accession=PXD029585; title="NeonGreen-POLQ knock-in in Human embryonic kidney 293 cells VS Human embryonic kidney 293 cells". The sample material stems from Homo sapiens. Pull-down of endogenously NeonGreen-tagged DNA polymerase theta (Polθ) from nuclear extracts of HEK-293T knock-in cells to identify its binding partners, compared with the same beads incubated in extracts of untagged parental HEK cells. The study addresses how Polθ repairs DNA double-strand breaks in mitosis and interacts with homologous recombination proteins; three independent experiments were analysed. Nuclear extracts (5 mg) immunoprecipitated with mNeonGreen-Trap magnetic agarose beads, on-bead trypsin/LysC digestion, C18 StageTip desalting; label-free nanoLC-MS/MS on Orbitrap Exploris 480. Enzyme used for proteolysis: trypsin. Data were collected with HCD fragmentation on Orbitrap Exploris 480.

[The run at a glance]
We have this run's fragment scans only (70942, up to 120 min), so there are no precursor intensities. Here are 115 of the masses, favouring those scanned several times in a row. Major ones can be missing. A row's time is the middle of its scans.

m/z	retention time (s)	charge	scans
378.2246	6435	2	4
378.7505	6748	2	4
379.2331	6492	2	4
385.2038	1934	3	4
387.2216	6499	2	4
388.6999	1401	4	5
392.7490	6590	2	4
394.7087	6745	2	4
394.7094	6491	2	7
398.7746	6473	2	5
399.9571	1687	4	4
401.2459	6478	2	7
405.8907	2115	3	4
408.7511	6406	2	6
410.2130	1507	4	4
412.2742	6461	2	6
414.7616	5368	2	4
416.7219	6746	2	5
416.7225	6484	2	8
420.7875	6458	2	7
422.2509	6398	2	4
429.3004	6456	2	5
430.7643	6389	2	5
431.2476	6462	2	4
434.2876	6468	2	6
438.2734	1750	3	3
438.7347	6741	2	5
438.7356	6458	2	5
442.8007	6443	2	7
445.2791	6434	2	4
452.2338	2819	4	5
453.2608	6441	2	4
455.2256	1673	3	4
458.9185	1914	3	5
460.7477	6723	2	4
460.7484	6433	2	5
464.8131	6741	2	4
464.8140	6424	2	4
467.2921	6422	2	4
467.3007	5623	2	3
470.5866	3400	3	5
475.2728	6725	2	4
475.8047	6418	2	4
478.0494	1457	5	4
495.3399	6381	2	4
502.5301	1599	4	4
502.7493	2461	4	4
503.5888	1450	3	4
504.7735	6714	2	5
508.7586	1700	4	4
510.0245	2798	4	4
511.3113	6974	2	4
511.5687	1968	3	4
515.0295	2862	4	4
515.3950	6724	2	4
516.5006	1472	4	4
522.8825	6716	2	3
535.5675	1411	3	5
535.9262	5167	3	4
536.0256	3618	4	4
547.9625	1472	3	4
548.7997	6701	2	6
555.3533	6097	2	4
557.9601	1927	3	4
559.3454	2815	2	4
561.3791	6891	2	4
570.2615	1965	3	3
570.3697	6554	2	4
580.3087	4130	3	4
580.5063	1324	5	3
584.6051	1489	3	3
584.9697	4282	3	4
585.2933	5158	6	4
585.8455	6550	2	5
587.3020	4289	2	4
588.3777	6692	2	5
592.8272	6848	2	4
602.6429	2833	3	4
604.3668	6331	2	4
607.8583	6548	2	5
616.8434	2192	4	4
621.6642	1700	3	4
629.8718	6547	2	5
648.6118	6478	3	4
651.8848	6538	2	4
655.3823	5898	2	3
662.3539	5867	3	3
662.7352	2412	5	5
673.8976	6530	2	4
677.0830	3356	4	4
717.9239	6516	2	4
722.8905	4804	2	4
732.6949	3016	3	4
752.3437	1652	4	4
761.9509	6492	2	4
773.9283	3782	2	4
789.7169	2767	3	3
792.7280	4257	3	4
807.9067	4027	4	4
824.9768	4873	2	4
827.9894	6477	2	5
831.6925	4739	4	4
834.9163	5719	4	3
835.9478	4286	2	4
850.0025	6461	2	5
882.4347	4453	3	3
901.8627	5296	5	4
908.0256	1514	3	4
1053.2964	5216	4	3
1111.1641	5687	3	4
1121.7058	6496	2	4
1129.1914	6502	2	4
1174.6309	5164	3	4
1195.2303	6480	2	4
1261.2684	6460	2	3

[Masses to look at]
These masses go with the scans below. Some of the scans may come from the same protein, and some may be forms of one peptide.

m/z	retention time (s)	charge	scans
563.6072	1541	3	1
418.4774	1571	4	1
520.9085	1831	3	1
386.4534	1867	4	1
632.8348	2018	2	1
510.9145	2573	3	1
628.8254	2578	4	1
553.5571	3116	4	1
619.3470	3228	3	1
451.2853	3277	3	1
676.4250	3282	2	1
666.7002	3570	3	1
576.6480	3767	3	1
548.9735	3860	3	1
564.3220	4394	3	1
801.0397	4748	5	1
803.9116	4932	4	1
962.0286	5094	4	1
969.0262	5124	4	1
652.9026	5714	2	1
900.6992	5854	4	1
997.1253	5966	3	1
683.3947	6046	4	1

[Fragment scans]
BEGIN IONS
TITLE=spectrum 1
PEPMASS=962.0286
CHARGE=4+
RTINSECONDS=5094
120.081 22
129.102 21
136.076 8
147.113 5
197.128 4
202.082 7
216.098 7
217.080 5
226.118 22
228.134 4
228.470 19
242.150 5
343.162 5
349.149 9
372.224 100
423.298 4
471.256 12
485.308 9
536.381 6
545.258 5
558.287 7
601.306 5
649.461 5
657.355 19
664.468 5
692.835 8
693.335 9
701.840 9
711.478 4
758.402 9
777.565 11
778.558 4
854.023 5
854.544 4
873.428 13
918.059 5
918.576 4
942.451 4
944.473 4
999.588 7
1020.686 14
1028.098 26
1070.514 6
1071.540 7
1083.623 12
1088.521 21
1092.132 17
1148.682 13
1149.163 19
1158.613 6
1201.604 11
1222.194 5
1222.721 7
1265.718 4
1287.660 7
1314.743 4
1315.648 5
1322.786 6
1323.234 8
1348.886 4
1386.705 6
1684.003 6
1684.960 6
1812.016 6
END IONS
Peak identities: [(147.113, "y1 +K"), (372.224, "y3 +PQ"), (485.308, "y4 +I"), (711.478, "y6 +LL"), (1020.686, "y9 +PVI"), (1348.886, "y12 +TVK"), (854.023, "y15^2 +TQE"), (918.059, "y16^2 +Q"), (999.588, "y17^2 +Y"), (1028.098, "y18^2 +G"), (1092.132, "y19^2 +Q"), (1222.194, "y21^2 +FL"), (1265.718, "y22^2 +S"), (471.256, "b4"), (558.287, "b5 +S"), (657.355, "b6 +V"), (758.402, "b7 +T"), (873.428, "b8 +D"), (1088.521, "b10 +SQ"), (1201.604, "b11 +L"), (601.306, "b11^2"), (1315.648, "b12 +N"), (701.840, "b13^2 +S"), (1158.613, "b31^3"), (129.102, "y1-H2O"), (1083.623, "y19-NH3^2"), (226.118, "b2-NH3"), (942.451, "b9-H2O"), (1070.514, "b10-H2O"), (692.835, "b13-H2O^2"), (693.335, "b13-NH3^2"), (1287.660, "a12"), (197.128, "int(PV)"), (202.082, "int(NS)"), (216.098, "int(SQ)"), (217.080, "int(TD)"), (228.134, "int(LN)"), (242.150, "int(QL)"), (343.162, "int(NEV)"), (349.149, "int(NSF)"), (423.298, "int(PVIL)"), (536.381, "int(PVILL)"), (649.461, "int(PVILLI)"), (120.081, "immonium F"), (136.076, "immonium Y")]
Best candidate: KNEVSVTDSQLNSFLQGYQTQETVKPVILLIPQK
Est. probability: 90%
Protein: DNA polymerase theta (POLQ, O75417)

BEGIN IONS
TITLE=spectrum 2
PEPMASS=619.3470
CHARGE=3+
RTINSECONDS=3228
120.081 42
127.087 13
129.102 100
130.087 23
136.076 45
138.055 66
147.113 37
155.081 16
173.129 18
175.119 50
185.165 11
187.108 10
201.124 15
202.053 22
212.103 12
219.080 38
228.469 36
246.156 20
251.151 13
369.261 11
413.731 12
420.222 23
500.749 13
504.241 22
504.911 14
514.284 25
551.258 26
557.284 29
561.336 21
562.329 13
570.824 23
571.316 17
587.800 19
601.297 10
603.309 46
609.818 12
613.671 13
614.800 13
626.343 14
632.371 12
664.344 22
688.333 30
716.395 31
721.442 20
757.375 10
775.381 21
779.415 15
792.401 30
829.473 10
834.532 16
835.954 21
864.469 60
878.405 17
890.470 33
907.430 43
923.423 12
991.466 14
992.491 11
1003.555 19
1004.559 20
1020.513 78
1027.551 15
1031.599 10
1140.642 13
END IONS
Peak identities: [(175.119, "y1 +R"), (246.156, "y2 +A"), (504.241, "y4 +EE"), (603.309, "y5 +V"), (716.395, "y6 +I"), (829.473, "y7 +L"), (779.415, "y14^2"), (835.954, "y15^2 +L"), (864.469, "y16^2 +G"), (1027.551, "b10"), (514.284, "b10^2"), (1140.642, "b11 +L"), (570.824, "b11^2"), (613.671, "p-NH3^3")]
Best candidate: KGLTEREAAALIVEEAR
Est. probability: 99%
Protein: DNA polymerase theta (POLQ, O75417)
Likely interfering peptide: AM[Oxidation]LDQLMGTSR (2+, m/z 619.80): b2 219.080, y4 420.222, y5 551.258, y6 664.344, b6 688.333, y7 792.401, y8 907.430, y9 1020.513

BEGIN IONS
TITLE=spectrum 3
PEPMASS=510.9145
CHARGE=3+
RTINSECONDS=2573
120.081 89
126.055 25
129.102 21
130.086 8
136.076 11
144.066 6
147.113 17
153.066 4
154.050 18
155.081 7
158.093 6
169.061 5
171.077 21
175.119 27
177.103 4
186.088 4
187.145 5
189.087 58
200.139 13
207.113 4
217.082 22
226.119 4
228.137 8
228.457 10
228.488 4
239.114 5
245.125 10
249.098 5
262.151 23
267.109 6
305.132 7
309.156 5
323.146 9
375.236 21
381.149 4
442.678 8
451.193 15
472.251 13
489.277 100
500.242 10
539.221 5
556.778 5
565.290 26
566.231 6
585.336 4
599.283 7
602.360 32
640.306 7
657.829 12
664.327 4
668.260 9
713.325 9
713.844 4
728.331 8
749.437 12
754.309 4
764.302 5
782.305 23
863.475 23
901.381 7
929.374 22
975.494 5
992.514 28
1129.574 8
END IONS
Peak identities: [(175.119, "y1 +R"), (262.151, "y2 +S"), (375.236, "y3 +I"), (489.277, "y4 +N"), (602.360, "y5 +L"), (749.437, "y6 +F"), (863.475, "y7 +N"), (992.514, "y8 +E"), (1129.574, "y9 +H"), (565.290, "y9^2"), (657.829, "y11^2 +GQ"), (217.082, "b2 +SE"), (539.221, "b5 +GQH"), (668.260, "b6 +E"), (782.305, "b7 +N"), (929.374, "b8 +F"), (158.093, "y1-NH3"), (245.125, "y2-NH3"), (472.251, "y4-NH3"), (585.336, "y5-NH3"), (975.494, "y8-NH3"), (556.778, "y9-NH3^2"), (713.844, "y12-NH3^2"), (764.302, "b7-H2O"), (189.087, "a2"), (754.309, "a7"), (901.381, "a8"), (186.088, "int(GQ)"), (239.114, "int(HE-CO)"), (249.098, "int(HE-H2O)"), (267.109, "int(HE)"), (323.146, "int(GQH)"), (381.149, "int(HEN)"), (120.081, "immonium F")]
Best candidate: SEGQHENFLNISR
Est. probability: 99%
Protein: DNA polymerase theta (POLQ, O75417)

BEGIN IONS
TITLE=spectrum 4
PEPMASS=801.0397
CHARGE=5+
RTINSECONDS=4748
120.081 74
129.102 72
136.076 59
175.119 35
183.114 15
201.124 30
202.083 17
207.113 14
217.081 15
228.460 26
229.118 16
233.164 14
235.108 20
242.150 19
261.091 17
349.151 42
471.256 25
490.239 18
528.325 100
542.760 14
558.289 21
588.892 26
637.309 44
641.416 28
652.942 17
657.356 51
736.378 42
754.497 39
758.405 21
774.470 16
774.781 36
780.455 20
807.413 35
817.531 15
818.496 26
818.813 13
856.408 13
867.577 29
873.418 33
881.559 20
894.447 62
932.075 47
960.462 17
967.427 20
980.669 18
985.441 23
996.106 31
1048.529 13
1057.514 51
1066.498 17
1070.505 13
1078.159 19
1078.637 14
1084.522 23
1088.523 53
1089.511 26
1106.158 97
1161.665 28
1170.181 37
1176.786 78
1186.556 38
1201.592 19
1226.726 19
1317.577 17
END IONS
Compared with scan 1, the neutral mass is about 156.08 Da heavier. Recurring here: scan 1's b4, b5, b6, b7, b8, b10 and b11. Shifted by that mass, divided by the ion's charge: that scan's y9 to 1176.786 (y10 here), y15^2 to 932.075 (y16^2 here), y16^2 to 996.106 (y17^2 here), y18^2 to 1106.158 (y19^2 here), y19^2 to 1170.181 (y20^2 here).
Peak identities: [(175.119, "y1 +R"), (528.325, "y4 +PQK"), (641.416, "y5 +I"), (754.497, "y6 +L"), (867.577, "y7 +L"), (980.669, "y8 +I"), (1176.786, "y10 +PV"), (588.892, "y10^2"), (652.942, "y11^2 +K"), (817.531, "y14^2 +ETV"), (881.559, "y15^2 +Q"), (932.075, "y16^2 +T"), (996.106, "y17^2 +Q"), (1106.158, "y19^2 +GY"), (1170.181, "y20^2 +Q"), (780.455, "y20^3"), (1226.726, "y21^2 +L"), (471.256, "b4"), (558.289, "b5 +S"), (657.356, "b6 +V"), (758.405, "b7 +T"), (873.418, "b8 +D"), (960.462, "b9 +S"), (1088.523, "b10 +Q"), (1201.592, "b11 +L"), (1161.665, "y20-NH3^2"), (856.408, "b8-NH3"), (1070.505, "b10-H2O"), (183.114, "int(VT-H2O)"), (201.124, "int(VT)"), (202.083, "int(NS)"), (207.113, "int(SF-CO)"), (217.081, "int(TD)"), (229.118, "int(EV)"), (235.108, "int(SF)"), (242.150, "int(QL)"), (349.151, "int(NSF)"), (120.081, "immonium F"), (136.076, "immonium Y")]
Best candidate: KNEVSVTDSQLNSFLQGYQTQETVKPVILLIPQKR
Est. probability: 99%
Protein: DNA polymerase theta (POLQ, O75417)

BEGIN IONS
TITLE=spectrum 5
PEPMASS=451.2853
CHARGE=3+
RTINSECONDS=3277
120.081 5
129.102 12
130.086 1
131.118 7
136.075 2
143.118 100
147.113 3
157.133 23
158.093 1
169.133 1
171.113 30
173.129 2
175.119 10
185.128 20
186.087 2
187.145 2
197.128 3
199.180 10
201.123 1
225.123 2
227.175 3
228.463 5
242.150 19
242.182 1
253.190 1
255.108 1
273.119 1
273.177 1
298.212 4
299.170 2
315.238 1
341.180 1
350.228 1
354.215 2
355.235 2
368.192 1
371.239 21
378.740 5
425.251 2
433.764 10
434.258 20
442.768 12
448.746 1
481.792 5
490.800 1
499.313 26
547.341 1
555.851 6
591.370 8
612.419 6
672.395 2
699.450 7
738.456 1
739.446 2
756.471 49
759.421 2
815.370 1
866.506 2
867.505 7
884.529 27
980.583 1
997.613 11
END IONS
Peak identities: [(175.119, "y1 +R"), (371.239, "y3 +PV"), (612.419, "y5 +LK"), (699.450, "y6 +S"), (350.228, "y6^2"), (756.471, "y7 +G"), (378.740, "y7^2"), (884.529, "y8 +Q"), (442.768, "y8^2"), (997.613, "y9 +L"), (499.313, "y9^2"), (555.851, "y10^2 +L"), (591.370, "y11^2 +A"), (171.113, "b2 +GI"), (242.150, "b3 +A"), (355.235, "b4 +L"), (158.093, "y1-NH3"), (354.215, "y3-NH3"), (738.456, "y7-H2O"), (739.446, "y7-NH3"), (867.505, "y8-NH3"), (433.764, "y8-H2O^2"), (434.258, "y8-NH3^2"), (980.583, "y9-NH3"), (490.800, "y9-NH3^2"), (547.341, "y10-NH3^2"), (143.118, "a2"), (157.133, "int(IA-CO)"), (169.133, "int(PV-CO)"), (173.129, "int(SL-CO)"), (185.128, "int(IA)"), (186.087, "int(QG)"), (197.128, "int(PV)"), (199.180, "int(LL-CO)"), (201.123, "int(SL)"), (227.175, "int(LL)"), (255.108, "int(QGS-H2O)"), (273.119, "int(QGS)"), (298.212, "int(IAL)"), (299.170, "int(LQG)")]
Best candidate: GIALLQGSLKPVR
Est. probability: 99%
Protein: DNA polymerase theta (POLQ, O75417)

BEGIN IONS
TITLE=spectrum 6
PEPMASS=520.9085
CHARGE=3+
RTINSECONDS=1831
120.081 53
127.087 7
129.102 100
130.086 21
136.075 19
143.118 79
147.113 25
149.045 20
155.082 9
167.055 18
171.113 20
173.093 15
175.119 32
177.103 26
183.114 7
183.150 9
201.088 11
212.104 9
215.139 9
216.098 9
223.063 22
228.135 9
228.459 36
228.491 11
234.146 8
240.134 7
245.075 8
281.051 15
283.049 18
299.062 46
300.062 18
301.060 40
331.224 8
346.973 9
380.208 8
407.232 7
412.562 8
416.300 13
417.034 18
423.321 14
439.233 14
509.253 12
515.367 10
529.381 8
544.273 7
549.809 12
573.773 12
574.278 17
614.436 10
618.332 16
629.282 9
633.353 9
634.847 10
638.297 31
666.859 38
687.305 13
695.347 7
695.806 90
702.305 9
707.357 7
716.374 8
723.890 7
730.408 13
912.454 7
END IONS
Peak identities: [(175.119, "y1 +R"), (331.224, "y2 +R"), (380.208, "y6^2"), (509.253, "y8^2 +EE"), (573.773, "y9^2 +E"), (638.297, "y10^2 +E"), (695.806, "y11^2 +D"), (171.113, "b2 +AV"), (629.282, "y10-H2O^2"), (687.305, "y11-NH3^2"), (143.118, "a2"), (574.278, "y9^2 13C")]
Best candidate: AVDEEEEAVEERR
Est. probability: 99%
Protein: DNA polymerase theta (POLQ, O75417)

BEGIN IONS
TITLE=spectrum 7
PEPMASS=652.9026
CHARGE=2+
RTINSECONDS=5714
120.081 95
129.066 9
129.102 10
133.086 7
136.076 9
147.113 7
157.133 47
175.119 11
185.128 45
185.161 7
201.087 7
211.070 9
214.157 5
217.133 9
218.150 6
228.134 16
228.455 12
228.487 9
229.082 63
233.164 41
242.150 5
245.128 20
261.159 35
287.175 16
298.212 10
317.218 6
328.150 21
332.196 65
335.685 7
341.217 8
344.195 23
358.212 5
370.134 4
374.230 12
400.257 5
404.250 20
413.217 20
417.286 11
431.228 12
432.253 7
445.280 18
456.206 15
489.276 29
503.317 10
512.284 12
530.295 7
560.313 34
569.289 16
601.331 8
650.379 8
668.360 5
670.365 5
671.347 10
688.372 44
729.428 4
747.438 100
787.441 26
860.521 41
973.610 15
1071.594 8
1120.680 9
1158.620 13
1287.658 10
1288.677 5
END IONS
Peak identities: [(147.113, "y1 +K"), (218.150, "y2 +A"), (317.218, "y3 +V"), (404.250, "y4 +S"), (503.317, "y5 +V"), (650.379, "y6 +F"), (747.438, "y7 +P"), (860.521, "y8 +L"), (973.610, "y9 +I"), (1120.680, "y10 +F"), (185.128, "b2 +AL"), (332.196, "b3 +F"), (445.280, "b4 +I"), (129.102, "y1-H2O"), (729.428, "y7-H2O"), (157.133, "a2"), (417.286, "a4"), (217.133, "int(PF-CO)"), (233.164, "int(LF-CO)"), (245.128, "int(PF)"), (261.159, "int(LF)"), (344.195, "int(PFV)"), (358.212, "int(LPF)"), (431.228, "int(PFVS)"), (530.295, "int(PFVSV)"), (601.331, "int(PFVSVA)"), (120.081, "immonium F")]
Best candidate: ALFILPFVSVAK
Est. probability: 99%
Protein: DNA polymerase theta (POLQ, O75417)

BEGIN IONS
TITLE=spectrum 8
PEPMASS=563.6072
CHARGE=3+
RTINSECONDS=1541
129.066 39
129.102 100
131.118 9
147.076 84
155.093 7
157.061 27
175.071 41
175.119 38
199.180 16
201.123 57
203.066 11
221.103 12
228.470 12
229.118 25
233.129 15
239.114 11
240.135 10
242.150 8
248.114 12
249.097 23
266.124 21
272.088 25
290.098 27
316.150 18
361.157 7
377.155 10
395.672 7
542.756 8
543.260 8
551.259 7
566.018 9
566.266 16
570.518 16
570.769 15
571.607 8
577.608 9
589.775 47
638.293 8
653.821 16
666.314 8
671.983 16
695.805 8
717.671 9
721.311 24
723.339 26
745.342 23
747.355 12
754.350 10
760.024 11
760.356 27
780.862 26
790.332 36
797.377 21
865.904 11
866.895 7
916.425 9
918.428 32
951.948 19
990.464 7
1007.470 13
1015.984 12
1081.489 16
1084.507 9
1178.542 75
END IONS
Against scan 6, this peptide measures about 128.10 Da heavier. Shared peaks include scan 6's y1, y10^2 and y11^2.
Peak identities: [(175.119, "y1 +R"), (638.293, "y10^2"), (695.805, "y11^2 +D"), (745.342, "y12^2 +V"), (780.862, "y13^2 +A")]
Best candidate: KAVDEEEEAVEERR
Est. probability: 90%
Protein: DNA polymerase theta (POLQ, O75417)

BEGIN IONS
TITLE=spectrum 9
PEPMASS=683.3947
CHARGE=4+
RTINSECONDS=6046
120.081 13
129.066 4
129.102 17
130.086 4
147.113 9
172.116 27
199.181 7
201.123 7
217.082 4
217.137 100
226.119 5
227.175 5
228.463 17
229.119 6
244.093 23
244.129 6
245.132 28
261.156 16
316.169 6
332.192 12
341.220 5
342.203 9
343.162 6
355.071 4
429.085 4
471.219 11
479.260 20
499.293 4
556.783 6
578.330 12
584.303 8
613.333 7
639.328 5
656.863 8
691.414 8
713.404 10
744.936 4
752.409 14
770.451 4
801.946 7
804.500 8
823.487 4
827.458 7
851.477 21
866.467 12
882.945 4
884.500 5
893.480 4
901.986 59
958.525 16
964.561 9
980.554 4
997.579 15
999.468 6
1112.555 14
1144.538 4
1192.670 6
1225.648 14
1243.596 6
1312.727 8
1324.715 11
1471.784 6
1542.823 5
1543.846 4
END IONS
Peak identities: [(147.113, "y1 +K"), (316.169, "y5^2"), (997.579, "y8 +PLR"), (499.293, "y8^2"), (1312.727, "y11 +SEV"), (656.863, "y11^2"), (713.404, "y12^2 +I"), (827.458, "y14^2 +DL"), (639.328, "b5"), (752.409, "b6 +L"), (851.477, "b7 +V"), (964.561, "b8 +L"), (1192.670, "b10 +LD"), (129.102, "y1-H2O"), (130.086, "y1-NH3"), (613.333, "y5-H2O"), (980.554, "y8-NH3"), (744.936, "b13-NH3^2"), (823.487, "a7"), (342.203, "int(LLD)"), (120.081, "immonium F")]
Best candidate: RFFTSLVLLDLISEVPLREINQK
Est. probability: 90%
Lower-ranked matches: RFFTSLVLLDLISEVPLREIQNK, 5%
Protein: DNA polymerase theta (POLQ, O75417)
Likely interfering peptide: MLAEDELRDAVLLVFANK (3+, m/z 683.03): b2 245.132, y2 261.156, y3 332.192, y4 479.260, y5 578.330, y6 691.414, y7 804.500, b11 1243.596

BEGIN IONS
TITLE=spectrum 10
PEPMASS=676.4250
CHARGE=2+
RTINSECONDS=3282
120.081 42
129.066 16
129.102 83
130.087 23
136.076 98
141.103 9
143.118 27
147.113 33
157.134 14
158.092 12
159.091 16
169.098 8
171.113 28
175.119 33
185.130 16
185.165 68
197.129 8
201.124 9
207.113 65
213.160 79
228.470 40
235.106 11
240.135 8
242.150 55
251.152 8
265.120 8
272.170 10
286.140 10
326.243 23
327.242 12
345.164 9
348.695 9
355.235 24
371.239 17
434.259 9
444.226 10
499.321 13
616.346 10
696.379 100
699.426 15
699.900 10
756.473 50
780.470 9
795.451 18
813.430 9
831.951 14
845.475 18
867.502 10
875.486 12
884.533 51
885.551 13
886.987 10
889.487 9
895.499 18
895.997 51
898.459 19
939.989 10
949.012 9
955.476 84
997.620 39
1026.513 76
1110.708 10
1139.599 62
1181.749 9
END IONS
The same neutral mass as scan 5, at another charge and at about the same time. Shared peaks include that scan's b2, b3, b4, y1, y3, y7, y8 and y9.
Peak identities: [(175.119, "y1 +R"), (371.239, "y3 +PV"), (756.473, "y7"), (884.533, "y8 +Q"), (997.620, "y9 +L"), (1110.708, "y10 +L"), (1181.749, "y11 +A"), (171.113, "b2 +GI"), (242.150, "b3 +A"), (355.235, "b4 +L"), (158.092, "y1-NH3"), (867.502, "y8-NH3"), (434.259, "y8-NH3^2"), (143.118, "a2"), (327.242, "a4")]
Best candidate: GIALLQGSLKPVR
Est. probability: 99%
Protein: DNA polymerase theta (POLQ, O75417)

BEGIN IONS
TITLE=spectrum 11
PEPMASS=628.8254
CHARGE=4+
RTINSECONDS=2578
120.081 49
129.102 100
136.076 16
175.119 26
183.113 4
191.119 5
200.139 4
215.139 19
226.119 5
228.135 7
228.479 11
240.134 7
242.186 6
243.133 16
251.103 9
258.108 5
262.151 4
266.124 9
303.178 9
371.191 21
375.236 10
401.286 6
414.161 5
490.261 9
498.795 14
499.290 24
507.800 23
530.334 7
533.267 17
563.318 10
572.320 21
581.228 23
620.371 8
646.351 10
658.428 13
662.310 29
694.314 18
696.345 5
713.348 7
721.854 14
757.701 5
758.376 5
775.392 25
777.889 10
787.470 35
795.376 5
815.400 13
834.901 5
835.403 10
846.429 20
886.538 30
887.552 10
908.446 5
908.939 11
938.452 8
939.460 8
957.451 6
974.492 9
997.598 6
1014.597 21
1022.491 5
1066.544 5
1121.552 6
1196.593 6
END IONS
Peak identities: [(175.119, "y1 +R"), (262.151, "y2 +S"), (375.236, "y3 +I"), (490.261, "y4 +D"), (662.310, "y6 +GD"), (775.392, "y7 +L"), (846.429, "y8 +A"), (974.492, "y9 +Q"), (1121.552, "y10 +F"), (721.854, "y13^2 +PSH"), (1022.491, "y18^2"), (757.701, "y20^3 +LN"), (242.186, "b2 +IK"), (713.348, "b19^3"), (758.376, "y7-NH3"), (957.451, "y9-NH3"), (120.081, "immonium F")]
Best candidate: IKLNTEENKPSHFQALGDDISR
Est. probability: 99%
Protein: DNA polymerase theta (POLQ, O75417)
Likely interfering peptide: HQEGEIFDTEKEKYEITEQR (4+, m/z 628.05): b2 266.124, y2 303.178, y4 533.267, b5 581.228, y5 646.351, b6 694.314, y7 938.452, y8 1066.544

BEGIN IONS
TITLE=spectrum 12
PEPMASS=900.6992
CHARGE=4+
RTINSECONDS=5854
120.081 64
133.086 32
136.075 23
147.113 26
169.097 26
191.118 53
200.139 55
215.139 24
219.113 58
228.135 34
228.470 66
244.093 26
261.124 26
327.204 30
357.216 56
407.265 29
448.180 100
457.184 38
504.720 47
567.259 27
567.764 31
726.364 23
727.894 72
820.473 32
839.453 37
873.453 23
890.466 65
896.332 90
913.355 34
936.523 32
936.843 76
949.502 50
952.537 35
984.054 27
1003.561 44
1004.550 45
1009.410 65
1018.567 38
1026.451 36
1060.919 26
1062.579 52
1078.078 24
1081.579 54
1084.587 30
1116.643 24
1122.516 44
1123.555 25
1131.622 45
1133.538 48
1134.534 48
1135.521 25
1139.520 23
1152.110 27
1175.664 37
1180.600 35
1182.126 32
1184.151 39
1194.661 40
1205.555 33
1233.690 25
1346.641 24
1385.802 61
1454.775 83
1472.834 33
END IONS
Peak identities: [(147.113, "y1 +K"), (407.265, "y3 +FL"), (949.502, "y8"), (1062.579, "y9 +L"), (1175.664, "y10 +L"), (1385.802, "y12 +PI"), (1472.834, "y13 +S"), (984.054, "y17^2"), (1180.600, "y20^2 +PES[Phospho]"), (913.355, "b9"), (457.184, "b9^2"), (1026.451, "b10 +I"), (1139.520, "b11 +L"), (1018.567, "y18-H3PO4^2"), (1123.555, "y19-NH3^2"), (1131.622, "y20-H3PO4^2"), (1182.126, "y21-H3PO4^2"), (896.332, "b9-NH3"), (448.180, "b9-H2O^2"), (1009.410, "b10-NH3"), (504.720, "b10-H2O^2"), (1122.516, "b11-NH3"), (120.081, "immonium F")]
Best candidate: QSSDSHGVDILTPES[Phospho]PIFHSPILLEENGLFLK
Est. probability: 90%
Protein: DNA polymerase theta (POLQ, O75417)

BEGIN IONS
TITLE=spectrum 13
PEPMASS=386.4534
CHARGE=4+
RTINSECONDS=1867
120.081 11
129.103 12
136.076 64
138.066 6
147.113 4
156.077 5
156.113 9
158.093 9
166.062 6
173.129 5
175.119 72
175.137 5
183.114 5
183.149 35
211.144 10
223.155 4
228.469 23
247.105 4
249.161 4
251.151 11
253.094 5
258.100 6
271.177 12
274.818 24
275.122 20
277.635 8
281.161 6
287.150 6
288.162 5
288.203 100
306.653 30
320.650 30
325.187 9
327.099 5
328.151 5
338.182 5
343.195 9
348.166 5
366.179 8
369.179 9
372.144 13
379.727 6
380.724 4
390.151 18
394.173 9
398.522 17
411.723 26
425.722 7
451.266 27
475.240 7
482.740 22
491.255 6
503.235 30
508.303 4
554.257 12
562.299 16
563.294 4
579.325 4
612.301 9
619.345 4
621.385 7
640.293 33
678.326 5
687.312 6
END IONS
Peak identities: [(175.119, "y1 +R"), (288.203, "y2 +L"), (451.266, "y3 +Y"), (579.325, "y4 +Q"), (275.122, "b2 +HH"), (138.066, "b2^2"), (390.151, "b3 +D"), (503.235, "b4 +I"), (640.293, "b5 +H"), (320.650, "b5^2"), (369.179, "b6^2 +P"), (425.722, "b7^2 +I"), (482.740, "b8^2 +N"), (158.093, "y1-NH3"), (271.177, "y2-NH3"), (562.299, "y4-NH3"), (372.144, "b3-H2O"), (475.240, "a4"), (612.301, "a5"), (183.149, "int(PI-CO)"), (211.144, "int(PI)"), (223.155, "int(IH-CO)"), (251.151, "int(IH)"), (253.094, "int(HD)"), (325.187, "int(PIN)"), (366.179, "int(HDI)"), (136.076, "immonium Y")]
Best candidate: HHDIHPINQYLR
Est. probability: 99%
Protein: DNA polymerase theta (POLQ, O75417)

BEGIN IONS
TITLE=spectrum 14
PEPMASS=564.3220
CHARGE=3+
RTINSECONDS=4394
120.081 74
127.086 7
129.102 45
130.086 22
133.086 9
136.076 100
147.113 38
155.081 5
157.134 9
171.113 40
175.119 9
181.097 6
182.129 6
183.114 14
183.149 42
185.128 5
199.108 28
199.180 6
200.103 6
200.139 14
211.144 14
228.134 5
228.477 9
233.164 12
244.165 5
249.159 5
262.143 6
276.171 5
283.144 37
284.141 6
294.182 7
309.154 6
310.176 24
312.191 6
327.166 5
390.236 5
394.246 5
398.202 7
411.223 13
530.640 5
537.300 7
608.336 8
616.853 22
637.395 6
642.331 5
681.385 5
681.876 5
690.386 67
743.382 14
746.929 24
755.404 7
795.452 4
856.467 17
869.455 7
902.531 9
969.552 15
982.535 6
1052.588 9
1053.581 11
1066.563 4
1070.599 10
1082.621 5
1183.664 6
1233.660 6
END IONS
Peak identities: [(147.113, "y1 +K"), (310.176, "y2 +Y"), (411.223, "y3 +T"), (637.395, "y5 +IL"), (616.853, "y11^2"), (690.386, "y12^2 +F"), (746.929, "y13^2 +I"), (795.452, "y14^2 +P"), (530.640, "y14^3"), (199.108, "b2 +TP"), (312.191, "b3 +I"), (129.102, "y1-H2O"), (130.086, "y1-NH3"), (608.336, "y11-NH3^2"), (681.385, "y12-H2O^2"), (681.876, "y12-NH3^2"), (181.097, "b2-H2O"), (294.182, "b3-H2O"), (171.113, "a2"), (183.149, "int(PI-CO)"), (211.144, "int(PI)"), (120.081, "immonium F"), (136.076, "immonium Y")]
Best candidate: TPIFGGRPLDILTYK
Est. probability: 99%
Protein: DNA polymerase theta (POLQ, O75417)

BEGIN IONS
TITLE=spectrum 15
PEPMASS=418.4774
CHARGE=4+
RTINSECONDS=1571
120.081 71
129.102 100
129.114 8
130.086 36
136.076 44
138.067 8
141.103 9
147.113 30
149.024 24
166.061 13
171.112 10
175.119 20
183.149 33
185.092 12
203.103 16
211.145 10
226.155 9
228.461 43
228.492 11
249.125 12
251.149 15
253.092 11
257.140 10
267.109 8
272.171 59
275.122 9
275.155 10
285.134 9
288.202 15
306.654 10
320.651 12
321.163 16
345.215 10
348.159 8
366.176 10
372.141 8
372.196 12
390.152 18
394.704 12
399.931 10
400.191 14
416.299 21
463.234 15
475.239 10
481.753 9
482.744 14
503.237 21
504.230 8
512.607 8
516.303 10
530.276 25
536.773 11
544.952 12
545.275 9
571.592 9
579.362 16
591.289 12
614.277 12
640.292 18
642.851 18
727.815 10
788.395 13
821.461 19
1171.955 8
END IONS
Relative to scan 13, this peptide measures about 128.10 Da heavier. Recurring here: scan 13's b2, b2^2, b3, b4, b5, b5^2 and b8^2. Shifted by that mass: that scan's y2 to 416.299 (y3 here), y3 to 579.362 (y4 here).
Peak identities: [(147.113, "y1 +K"), (416.299, "y3 +LR"), (579.362, "y4 +Y"), (821.461, "y6 +NQ"), (516.303, "y8^2 +PI"), (275.122, "b2 +HH"), (138.067, "b2^2"), (390.152, "b3 +D"), (503.237, "b4 +I"), (640.292, "b5 +H"), (320.651, "b5^2"), (482.744, "b8^2 +PIN"), (129.102, "y1-H2O"), (130.086, "y1-NH3"), (372.141, "b3-H2O"), (475.239, "a4"), (366.176, "int(HDI)"), (463.234, "int(DIHP)"), (129.114, "immonium R"), (136.076, "immonium Y")]
Best candidate: HHDIHPINQYLRK
Est. probability: 99%
Protein: DNA polymerase theta (POLQ, O75417)

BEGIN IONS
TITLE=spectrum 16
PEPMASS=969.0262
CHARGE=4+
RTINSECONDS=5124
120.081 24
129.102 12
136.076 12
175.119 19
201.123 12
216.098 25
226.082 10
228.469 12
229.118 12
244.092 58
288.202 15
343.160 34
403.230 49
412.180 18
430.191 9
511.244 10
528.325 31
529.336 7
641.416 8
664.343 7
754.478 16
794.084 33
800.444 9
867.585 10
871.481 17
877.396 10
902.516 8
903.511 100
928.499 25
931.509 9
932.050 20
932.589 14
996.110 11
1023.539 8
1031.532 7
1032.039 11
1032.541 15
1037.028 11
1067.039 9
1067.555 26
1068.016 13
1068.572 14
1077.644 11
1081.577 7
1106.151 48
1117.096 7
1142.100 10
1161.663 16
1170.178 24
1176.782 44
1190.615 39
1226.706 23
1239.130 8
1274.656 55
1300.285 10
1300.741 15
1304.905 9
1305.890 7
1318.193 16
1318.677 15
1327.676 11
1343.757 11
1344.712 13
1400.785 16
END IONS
Relative to scan 4, this peptide measures about 128.09 Da lighter. The peaks in common include scan 4's y4, y5, y7, y10, y17^2, y19^2, y20^2 and y21^2. Moved by the same mass: that scan's b4 to 343.160 (b3 here).
Peak identities: [(175.119, "y1 +R"), (528.325, "y4 +PQK"), (641.416, "y5 +I"), (754.478, "y6 +L"), (867.585, "y7 +L"), (1176.782, "y10 +PVI"), (996.110, "y17^2"), (1077.644, "y18^2 +Y"), (1106.151, "y19^2 +G"), (1170.178, "y20^2 +Q"), (1226.706, "y21^2 +L"), (1343.757, "y23^2 +SF"), (1400.785, "y24^2 +N"), (244.092, "b2 +NE"), (343.160, "b3 +V"), (430.191, "b4 +S"), (1161.663, "y20-NH3^2"), (226.082, "b2-H2O"), (412.180, "b4-H2O"), (511.244, "b5-H2O"), (216.098, "a2"), (201.123, "int(VT)"), (229.118, "int(EV)"), (120.081, "immonium F"), (136.076, "immonium Y")]
Best candidate: NEVSVTDSQLNSFLQGYQTQETVKPVILLIPQKR
Est. probability: 90%
Protein: DNA polymerase theta (POLQ, O75417)

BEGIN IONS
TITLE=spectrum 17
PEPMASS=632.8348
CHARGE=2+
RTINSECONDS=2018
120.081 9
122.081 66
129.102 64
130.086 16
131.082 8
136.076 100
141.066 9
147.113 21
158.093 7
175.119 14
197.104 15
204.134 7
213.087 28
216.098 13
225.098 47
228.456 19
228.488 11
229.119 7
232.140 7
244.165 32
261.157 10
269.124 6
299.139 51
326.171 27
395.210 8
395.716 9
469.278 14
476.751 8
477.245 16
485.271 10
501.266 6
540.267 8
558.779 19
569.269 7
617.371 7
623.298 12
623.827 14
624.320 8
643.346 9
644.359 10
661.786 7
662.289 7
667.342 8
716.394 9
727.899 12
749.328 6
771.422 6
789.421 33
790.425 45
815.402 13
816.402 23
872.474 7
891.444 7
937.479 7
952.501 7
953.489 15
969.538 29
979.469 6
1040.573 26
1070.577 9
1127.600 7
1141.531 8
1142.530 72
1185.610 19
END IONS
Peak identities: [(147.113, "y1 +K"), (261.157, "y2 +N"), (716.394, "y6"), (1040.573, "y9 +PNI"), (1127.600, "y10 +S"), (225.098, "b2 +HS"), (129.102, "y1-H2O"), (130.086, "y1-NH3"), (197.104, "a2"), (623.827, "p-H2O^2"), (624.320, "p-NH3^2")]
Best candidate: HSPNIVQDLNK
Est. probability: 99%
Protein: DNA polymerase theta (POLQ, O75417)

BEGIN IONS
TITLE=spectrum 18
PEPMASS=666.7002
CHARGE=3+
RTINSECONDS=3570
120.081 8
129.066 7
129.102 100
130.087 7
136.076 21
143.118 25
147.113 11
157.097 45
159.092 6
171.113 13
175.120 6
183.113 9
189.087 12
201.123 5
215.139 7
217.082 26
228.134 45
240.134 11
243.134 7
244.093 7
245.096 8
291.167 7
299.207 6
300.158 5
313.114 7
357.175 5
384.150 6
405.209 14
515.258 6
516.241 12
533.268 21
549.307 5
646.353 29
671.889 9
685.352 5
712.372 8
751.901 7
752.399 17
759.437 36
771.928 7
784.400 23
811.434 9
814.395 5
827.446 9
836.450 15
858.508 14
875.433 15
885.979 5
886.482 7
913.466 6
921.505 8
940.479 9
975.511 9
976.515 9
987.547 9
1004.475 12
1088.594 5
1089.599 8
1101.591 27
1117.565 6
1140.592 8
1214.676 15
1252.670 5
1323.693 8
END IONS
Peak identities: [(147.113, "y1 +K"), (291.167, "y3 +GS"), (405.209, "y4 +N"), (533.268, "y5 +Q"), (646.353, "y6 +I"), (759.437, "y7 +L"), (858.508, "y8 +V"), (987.547, "y9 +E"), (1101.591, "y10 +N"), (1214.676, "y11 +I"), (671.889, "y12^2 +K"), (771.928, "y14^2 +AE"), (836.450, "y15^2 +E"), (885.979, "y16^2 +V"), (921.505, "y17^2 +A"), (157.097, "b2 +GV"), (228.134, "b3 +A"), (1140.592, "b11"), (130.087, "y1-NH3"), (515.258, "y5-H2O"), (516.241, "y5-NH3"), (827.446, "y15-H2O^2"), (129.102, "a2"), (143.118, "int(VA-CO)"), (171.113, "int(VA)"), (244.093, "int(NE)"), (300.158, "int(AVE)"), (357.175, "int(INE)"), (886.482, "y16^2 13C")]
Best candidate: GVAVEAEKINEVLIQNGSK
Est. probability: 99%
Protein: DNA polymerase theta (POLQ, O75417)
Likely interfering peptide: SEIEYYAM[Oxidation]LAK (2+, m/z 667.32): b2 217.082, y5 549.307, y6 712.372, y7 875.433, y8 1004.475, y9 1117.565

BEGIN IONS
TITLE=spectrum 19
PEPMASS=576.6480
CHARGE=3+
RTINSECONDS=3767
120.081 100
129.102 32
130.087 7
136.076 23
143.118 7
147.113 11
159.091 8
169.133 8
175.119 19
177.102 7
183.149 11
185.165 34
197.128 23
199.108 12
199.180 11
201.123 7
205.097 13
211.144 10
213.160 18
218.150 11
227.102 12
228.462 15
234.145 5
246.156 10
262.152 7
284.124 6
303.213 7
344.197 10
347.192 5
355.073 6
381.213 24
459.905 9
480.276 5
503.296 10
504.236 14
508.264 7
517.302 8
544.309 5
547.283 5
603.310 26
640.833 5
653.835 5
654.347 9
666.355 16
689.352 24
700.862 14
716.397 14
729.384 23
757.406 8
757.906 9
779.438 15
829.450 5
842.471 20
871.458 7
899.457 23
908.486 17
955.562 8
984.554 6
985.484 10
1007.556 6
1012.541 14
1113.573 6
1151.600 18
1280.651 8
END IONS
Against scan 2, this peptide measures about 128.10 Da lighter. Shared peaks include scan 2's y1, y2, y4, y5 and y6. Shifted by that mass: scan 2's b10 to 899.457 (b9 here), b11 to 1012.541 (b10 here).
Peak identities: [(175.119, "y1 +R"), (246.156, "y2 +A"), (504.236, "y4 +EE"), (603.310, "y5 +V"), (716.397, "y6 +I"), (899.457, "b9"), (1012.541, "b10 +L"), (143.118, "a2"), (871.458, "a9")]
Best candidate: GLTEREAAALIVEEAR
Est. probability: 90%
Protein: DNA polymerase theta (POLQ, O75417)

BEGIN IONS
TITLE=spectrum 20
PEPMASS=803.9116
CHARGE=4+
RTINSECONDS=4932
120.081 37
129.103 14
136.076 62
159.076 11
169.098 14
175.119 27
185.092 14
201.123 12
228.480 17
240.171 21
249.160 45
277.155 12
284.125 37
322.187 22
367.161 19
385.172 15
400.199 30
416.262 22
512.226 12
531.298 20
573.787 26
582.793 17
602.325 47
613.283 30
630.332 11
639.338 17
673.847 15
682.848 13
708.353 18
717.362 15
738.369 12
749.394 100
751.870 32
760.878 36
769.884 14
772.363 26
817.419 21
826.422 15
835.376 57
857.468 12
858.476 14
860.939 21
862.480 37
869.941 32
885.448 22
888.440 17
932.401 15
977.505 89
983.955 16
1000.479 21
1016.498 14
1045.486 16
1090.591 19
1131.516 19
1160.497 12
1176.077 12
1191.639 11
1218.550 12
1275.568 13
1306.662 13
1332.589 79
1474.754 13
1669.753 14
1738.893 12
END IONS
Peak identities: [(175.119, "y1 +R"), (416.262, "y3 +LQ"), (602.325, "y5 +AD"), (749.394, "y6 +F"), (862.480, "y7 +I"), (977.505, "y8 +D"), (1090.591, "y9 +L"), (1191.639, "y10 +T"), (1306.662, "y11 +D"), (1474.754, "y13 +PA"), (400.199, "b3 +VYH"), (582.793, "b11^2"), (639.338, "b12^2 +L"), (682.848, "b13^2 +S"), (769.884, "b15^2 +SS"), (826.422, "b16^2 +L"), (1738.893, "b17 +S"), (869.941, "b17^2"), (708.353, "b21^3"), (1176.077, "b23^2 +LD"), (573.787, "b11-H2O^2"), (630.332, "b12-H2O^2"), (673.847, "b13-H2O^2"), (717.362, "b14-H2O^2"), (760.878, "b15-H2O^2"), (817.419, "b16-H2O^2"), (860.939, "b17-H2O^2"), (159.076, "int(SA)"), (169.098, "int(PA)"), (185.092, "int(SP)"), (201.123, "int(LS)"), (284.125, "int(PAD)"), (385.172, "int(PADT)"), (613.283, "int(PADTLD)"), (120.081, "immonium F"), (136.076, "immonium Y")]
Best candidate: VYHPTHLGSATLSSSLSPADTLDIFADLQR
Est. probability: 99%
Protein: DNA polymerase theta (POLQ, O75417)
Likely interfering peptide: YLGGSMDLSTFDFR (2+, m/z 804.87): b2 277.155, y2 322.187, y6 772.363, y7 885.448, y8 1000.479, y9 1131.516, y10 1218.550, y11 1275.568, y12 1332.589

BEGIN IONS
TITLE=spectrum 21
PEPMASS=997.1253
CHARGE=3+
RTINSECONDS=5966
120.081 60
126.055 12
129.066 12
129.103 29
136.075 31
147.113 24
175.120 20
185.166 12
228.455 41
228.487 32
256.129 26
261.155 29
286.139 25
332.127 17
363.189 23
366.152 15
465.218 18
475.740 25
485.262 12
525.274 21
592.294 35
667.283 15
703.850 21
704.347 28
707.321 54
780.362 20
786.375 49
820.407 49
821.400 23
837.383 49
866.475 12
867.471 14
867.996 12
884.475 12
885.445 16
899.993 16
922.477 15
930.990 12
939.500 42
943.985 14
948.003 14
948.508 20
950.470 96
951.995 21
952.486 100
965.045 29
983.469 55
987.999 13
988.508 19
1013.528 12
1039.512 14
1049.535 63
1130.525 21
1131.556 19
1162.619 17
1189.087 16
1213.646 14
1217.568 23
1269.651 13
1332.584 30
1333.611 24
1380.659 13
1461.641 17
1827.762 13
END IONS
Peak identities: [(147.113, "y1 +K"), (363.189, "y3 +SE"), (592.294, "y5 +TQ"), (707.321, "y6 +D"), (820.407, "y7 +L"), (983.469, "y8 +Y"), (1130.525, "y9 +F"), (1217.568, "y10 +S"), (1332.584, "y11 +D"), (1461.641, "y12 +E"), (366.152, "b3 +NNH"), (465.218, "b4 +V"), (667.283, "b6 +SD"), (780.362, "b7 +L"), (837.383, "b8 +G"), (950.470, "b9 +L"), (475.740, "b9^2"), (1049.535, "b10 +V"), (525.274, "b10^2"), (1162.619, "b11 +L"), (1380.659, "b13 +CD"), (129.103, "y1-H2O"), (922.477, "a9"), (286.139, "int(DLG)"), (332.127, "int(LCD)"), (120.081, "immonium F"), (136.075, "immonium Y")]
Best candidate: NNHVSDLGLVLCDFEDSFYLDTQSEK with an M+1 precursor
Est. probability: 99%
Protein: DNA polymerase theta (POLQ, O75417)

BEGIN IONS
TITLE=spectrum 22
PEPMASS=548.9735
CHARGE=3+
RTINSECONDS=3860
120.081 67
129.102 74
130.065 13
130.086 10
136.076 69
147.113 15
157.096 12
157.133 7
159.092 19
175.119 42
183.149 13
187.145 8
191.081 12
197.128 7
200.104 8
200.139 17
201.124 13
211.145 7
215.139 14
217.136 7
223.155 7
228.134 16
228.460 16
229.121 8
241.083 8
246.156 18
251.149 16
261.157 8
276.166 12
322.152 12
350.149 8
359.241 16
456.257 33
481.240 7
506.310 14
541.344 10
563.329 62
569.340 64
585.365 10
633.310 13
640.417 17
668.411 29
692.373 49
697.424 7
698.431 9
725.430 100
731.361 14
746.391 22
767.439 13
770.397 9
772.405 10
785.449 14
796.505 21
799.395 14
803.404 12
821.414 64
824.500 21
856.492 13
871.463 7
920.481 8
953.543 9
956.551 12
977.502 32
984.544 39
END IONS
Peak identities: [(175.119, "y1 +R"), (246.156, "y2 +A"), (359.241, "y3 +L"), (506.310, "y4 +F"), (563.329, "y5 +G"), (692.373, "y6 +E"), (821.414, "y7 +E"), (920.481, "y8 +V"), (977.502, "y9 +G"), (456.257, "b4"), (569.340, "b5 +L"), (668.411, "b6 +V"), (725.430, "b7 +G"), (824.500, "b8 +V"), (953.543, "b9 +E"), (803.404, "y7-H2O"), (120.081, "b2-NH3^2"), (276.166, "b5-H2O^2"), (541.344, "a5"), (640.417, "a6"), (796.505, "a8"), (129.102, "int(VG-CO)"), (157.096, "int(VG)")]
Best candidate: RVAELVGVEEGFLAR
Est. probability: 99%
Protein: DNA polymerase theta (POLQ, O75417)

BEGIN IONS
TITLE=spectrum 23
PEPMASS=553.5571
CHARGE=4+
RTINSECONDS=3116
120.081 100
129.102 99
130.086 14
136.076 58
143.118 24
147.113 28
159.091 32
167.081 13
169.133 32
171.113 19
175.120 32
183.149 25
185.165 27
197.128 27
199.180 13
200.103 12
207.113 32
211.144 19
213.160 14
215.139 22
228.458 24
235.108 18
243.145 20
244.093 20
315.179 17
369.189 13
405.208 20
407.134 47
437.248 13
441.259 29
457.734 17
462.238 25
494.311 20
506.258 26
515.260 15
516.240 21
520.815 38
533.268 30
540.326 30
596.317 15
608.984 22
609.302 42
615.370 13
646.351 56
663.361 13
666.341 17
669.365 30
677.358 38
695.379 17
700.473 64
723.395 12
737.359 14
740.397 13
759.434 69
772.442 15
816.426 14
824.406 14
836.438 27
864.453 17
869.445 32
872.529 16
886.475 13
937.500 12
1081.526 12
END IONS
Against scan 18, this peptide measures about 213.12 Da heavier. Recurring here: scan 18's y1, y4, y5, y6 and y7. Moved by the same mass: scan 18's b3 to 441.259 (b5 here).
Peak identities: [(147.113, "y1 +K"), (405.208, "y4 +NGS"), (533.268, "y5 +Q"), (646.351, "y6 +I"), (759.434, "y7 +L"), (441.259, "b5"), (540.326, "b6 +V"), (669.365, "b7 +E"), (740.397, "b8 +A"), (869.445, "b9 +E"), (677.358, "b13^2"), (129.102, "y1-H2O"), (130.086, "y1-NH3"), (515.260, "y5-H2O"), (516.240, "y5-NH3")]
Best candidate: GRGVAVEAEKINEVLIQNGSK
Est. probability: 99%
Protein: DNA polymerase theta (POLQ, O75417)

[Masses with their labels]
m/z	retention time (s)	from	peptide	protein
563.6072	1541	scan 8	KAVDEEEEAVEERR	POLQ
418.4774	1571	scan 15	HHDIHPINQYLRK	POLQ
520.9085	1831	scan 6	AVDEEEEAVEERR	POLQ
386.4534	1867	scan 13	HHDIHPINQYLR	POLQ
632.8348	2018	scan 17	HSPNIVQDLNK	POLQ
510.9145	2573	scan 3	SEGQHENFLNISR	POLQ
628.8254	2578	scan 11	IKLNTEENKPSHFQALGDDISR	POLQ
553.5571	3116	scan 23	GRGVAVEAEKINEVLIQNGSK	POLQ
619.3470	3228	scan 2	KGLTEREAAALIVEEAR	POLQ
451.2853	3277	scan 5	GIALLQGSLKPVR	POLQ
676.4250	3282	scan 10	GIALLQGSLKPVR	POLQ
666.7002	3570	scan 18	GVAVEAEKINEVLIQNGSK	POLQ
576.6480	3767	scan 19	GLTEREAAALIVEEAR	POLQ
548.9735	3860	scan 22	RVAELVGVEEGFLAR	POLQ
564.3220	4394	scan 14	TPIFGGRPLDILTYK	POLQ
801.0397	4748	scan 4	KNEVSVTDSQLNSFLQGYQTQETVKPVILLIPQKR	POLQ
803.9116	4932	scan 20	VYHPTHLGSATLSSSLSPADTLDIFADLQR	POLQ
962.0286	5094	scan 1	KNEVSVTDSQLNSFLQGYQTQETVKPVILLIPQK	POLQ
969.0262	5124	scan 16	NEVSVTDSQLNSFLQGYQTQETVKPVILLIPQKR	POLQ
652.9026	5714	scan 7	ALFILPFVSVAK	POLQ
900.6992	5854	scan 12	QSSDSHGVDILTPES[Phospho]PIFHSPILLEENGLFLK	POLQ
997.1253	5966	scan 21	NNHVSDLGLVLCDFEDSFYLDTQSEK with an M+1 precursor	POLQ
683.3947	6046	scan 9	RFFTSLVLLDLISEVPLREINQK	POLQ

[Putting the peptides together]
- Scans 1, 2, 3, 4, 5, 6, 7, 8, 9, 10, 11, 12, 13, 14, 15, 16, 17, 18, 19, 20, 21, 22 and 23: 22 peptides of DNA polymerase theta (POLQ, O75417). These scans cover residues 140-151, 461-475, 504-516, 608-637, 682-696, 718-740, 844-857, 868-884, 951-961, 1158-1178, 1186-1198, 1240-1261, 1278-1290, 1305-1330 and 1400-1466 of its 2590 residues.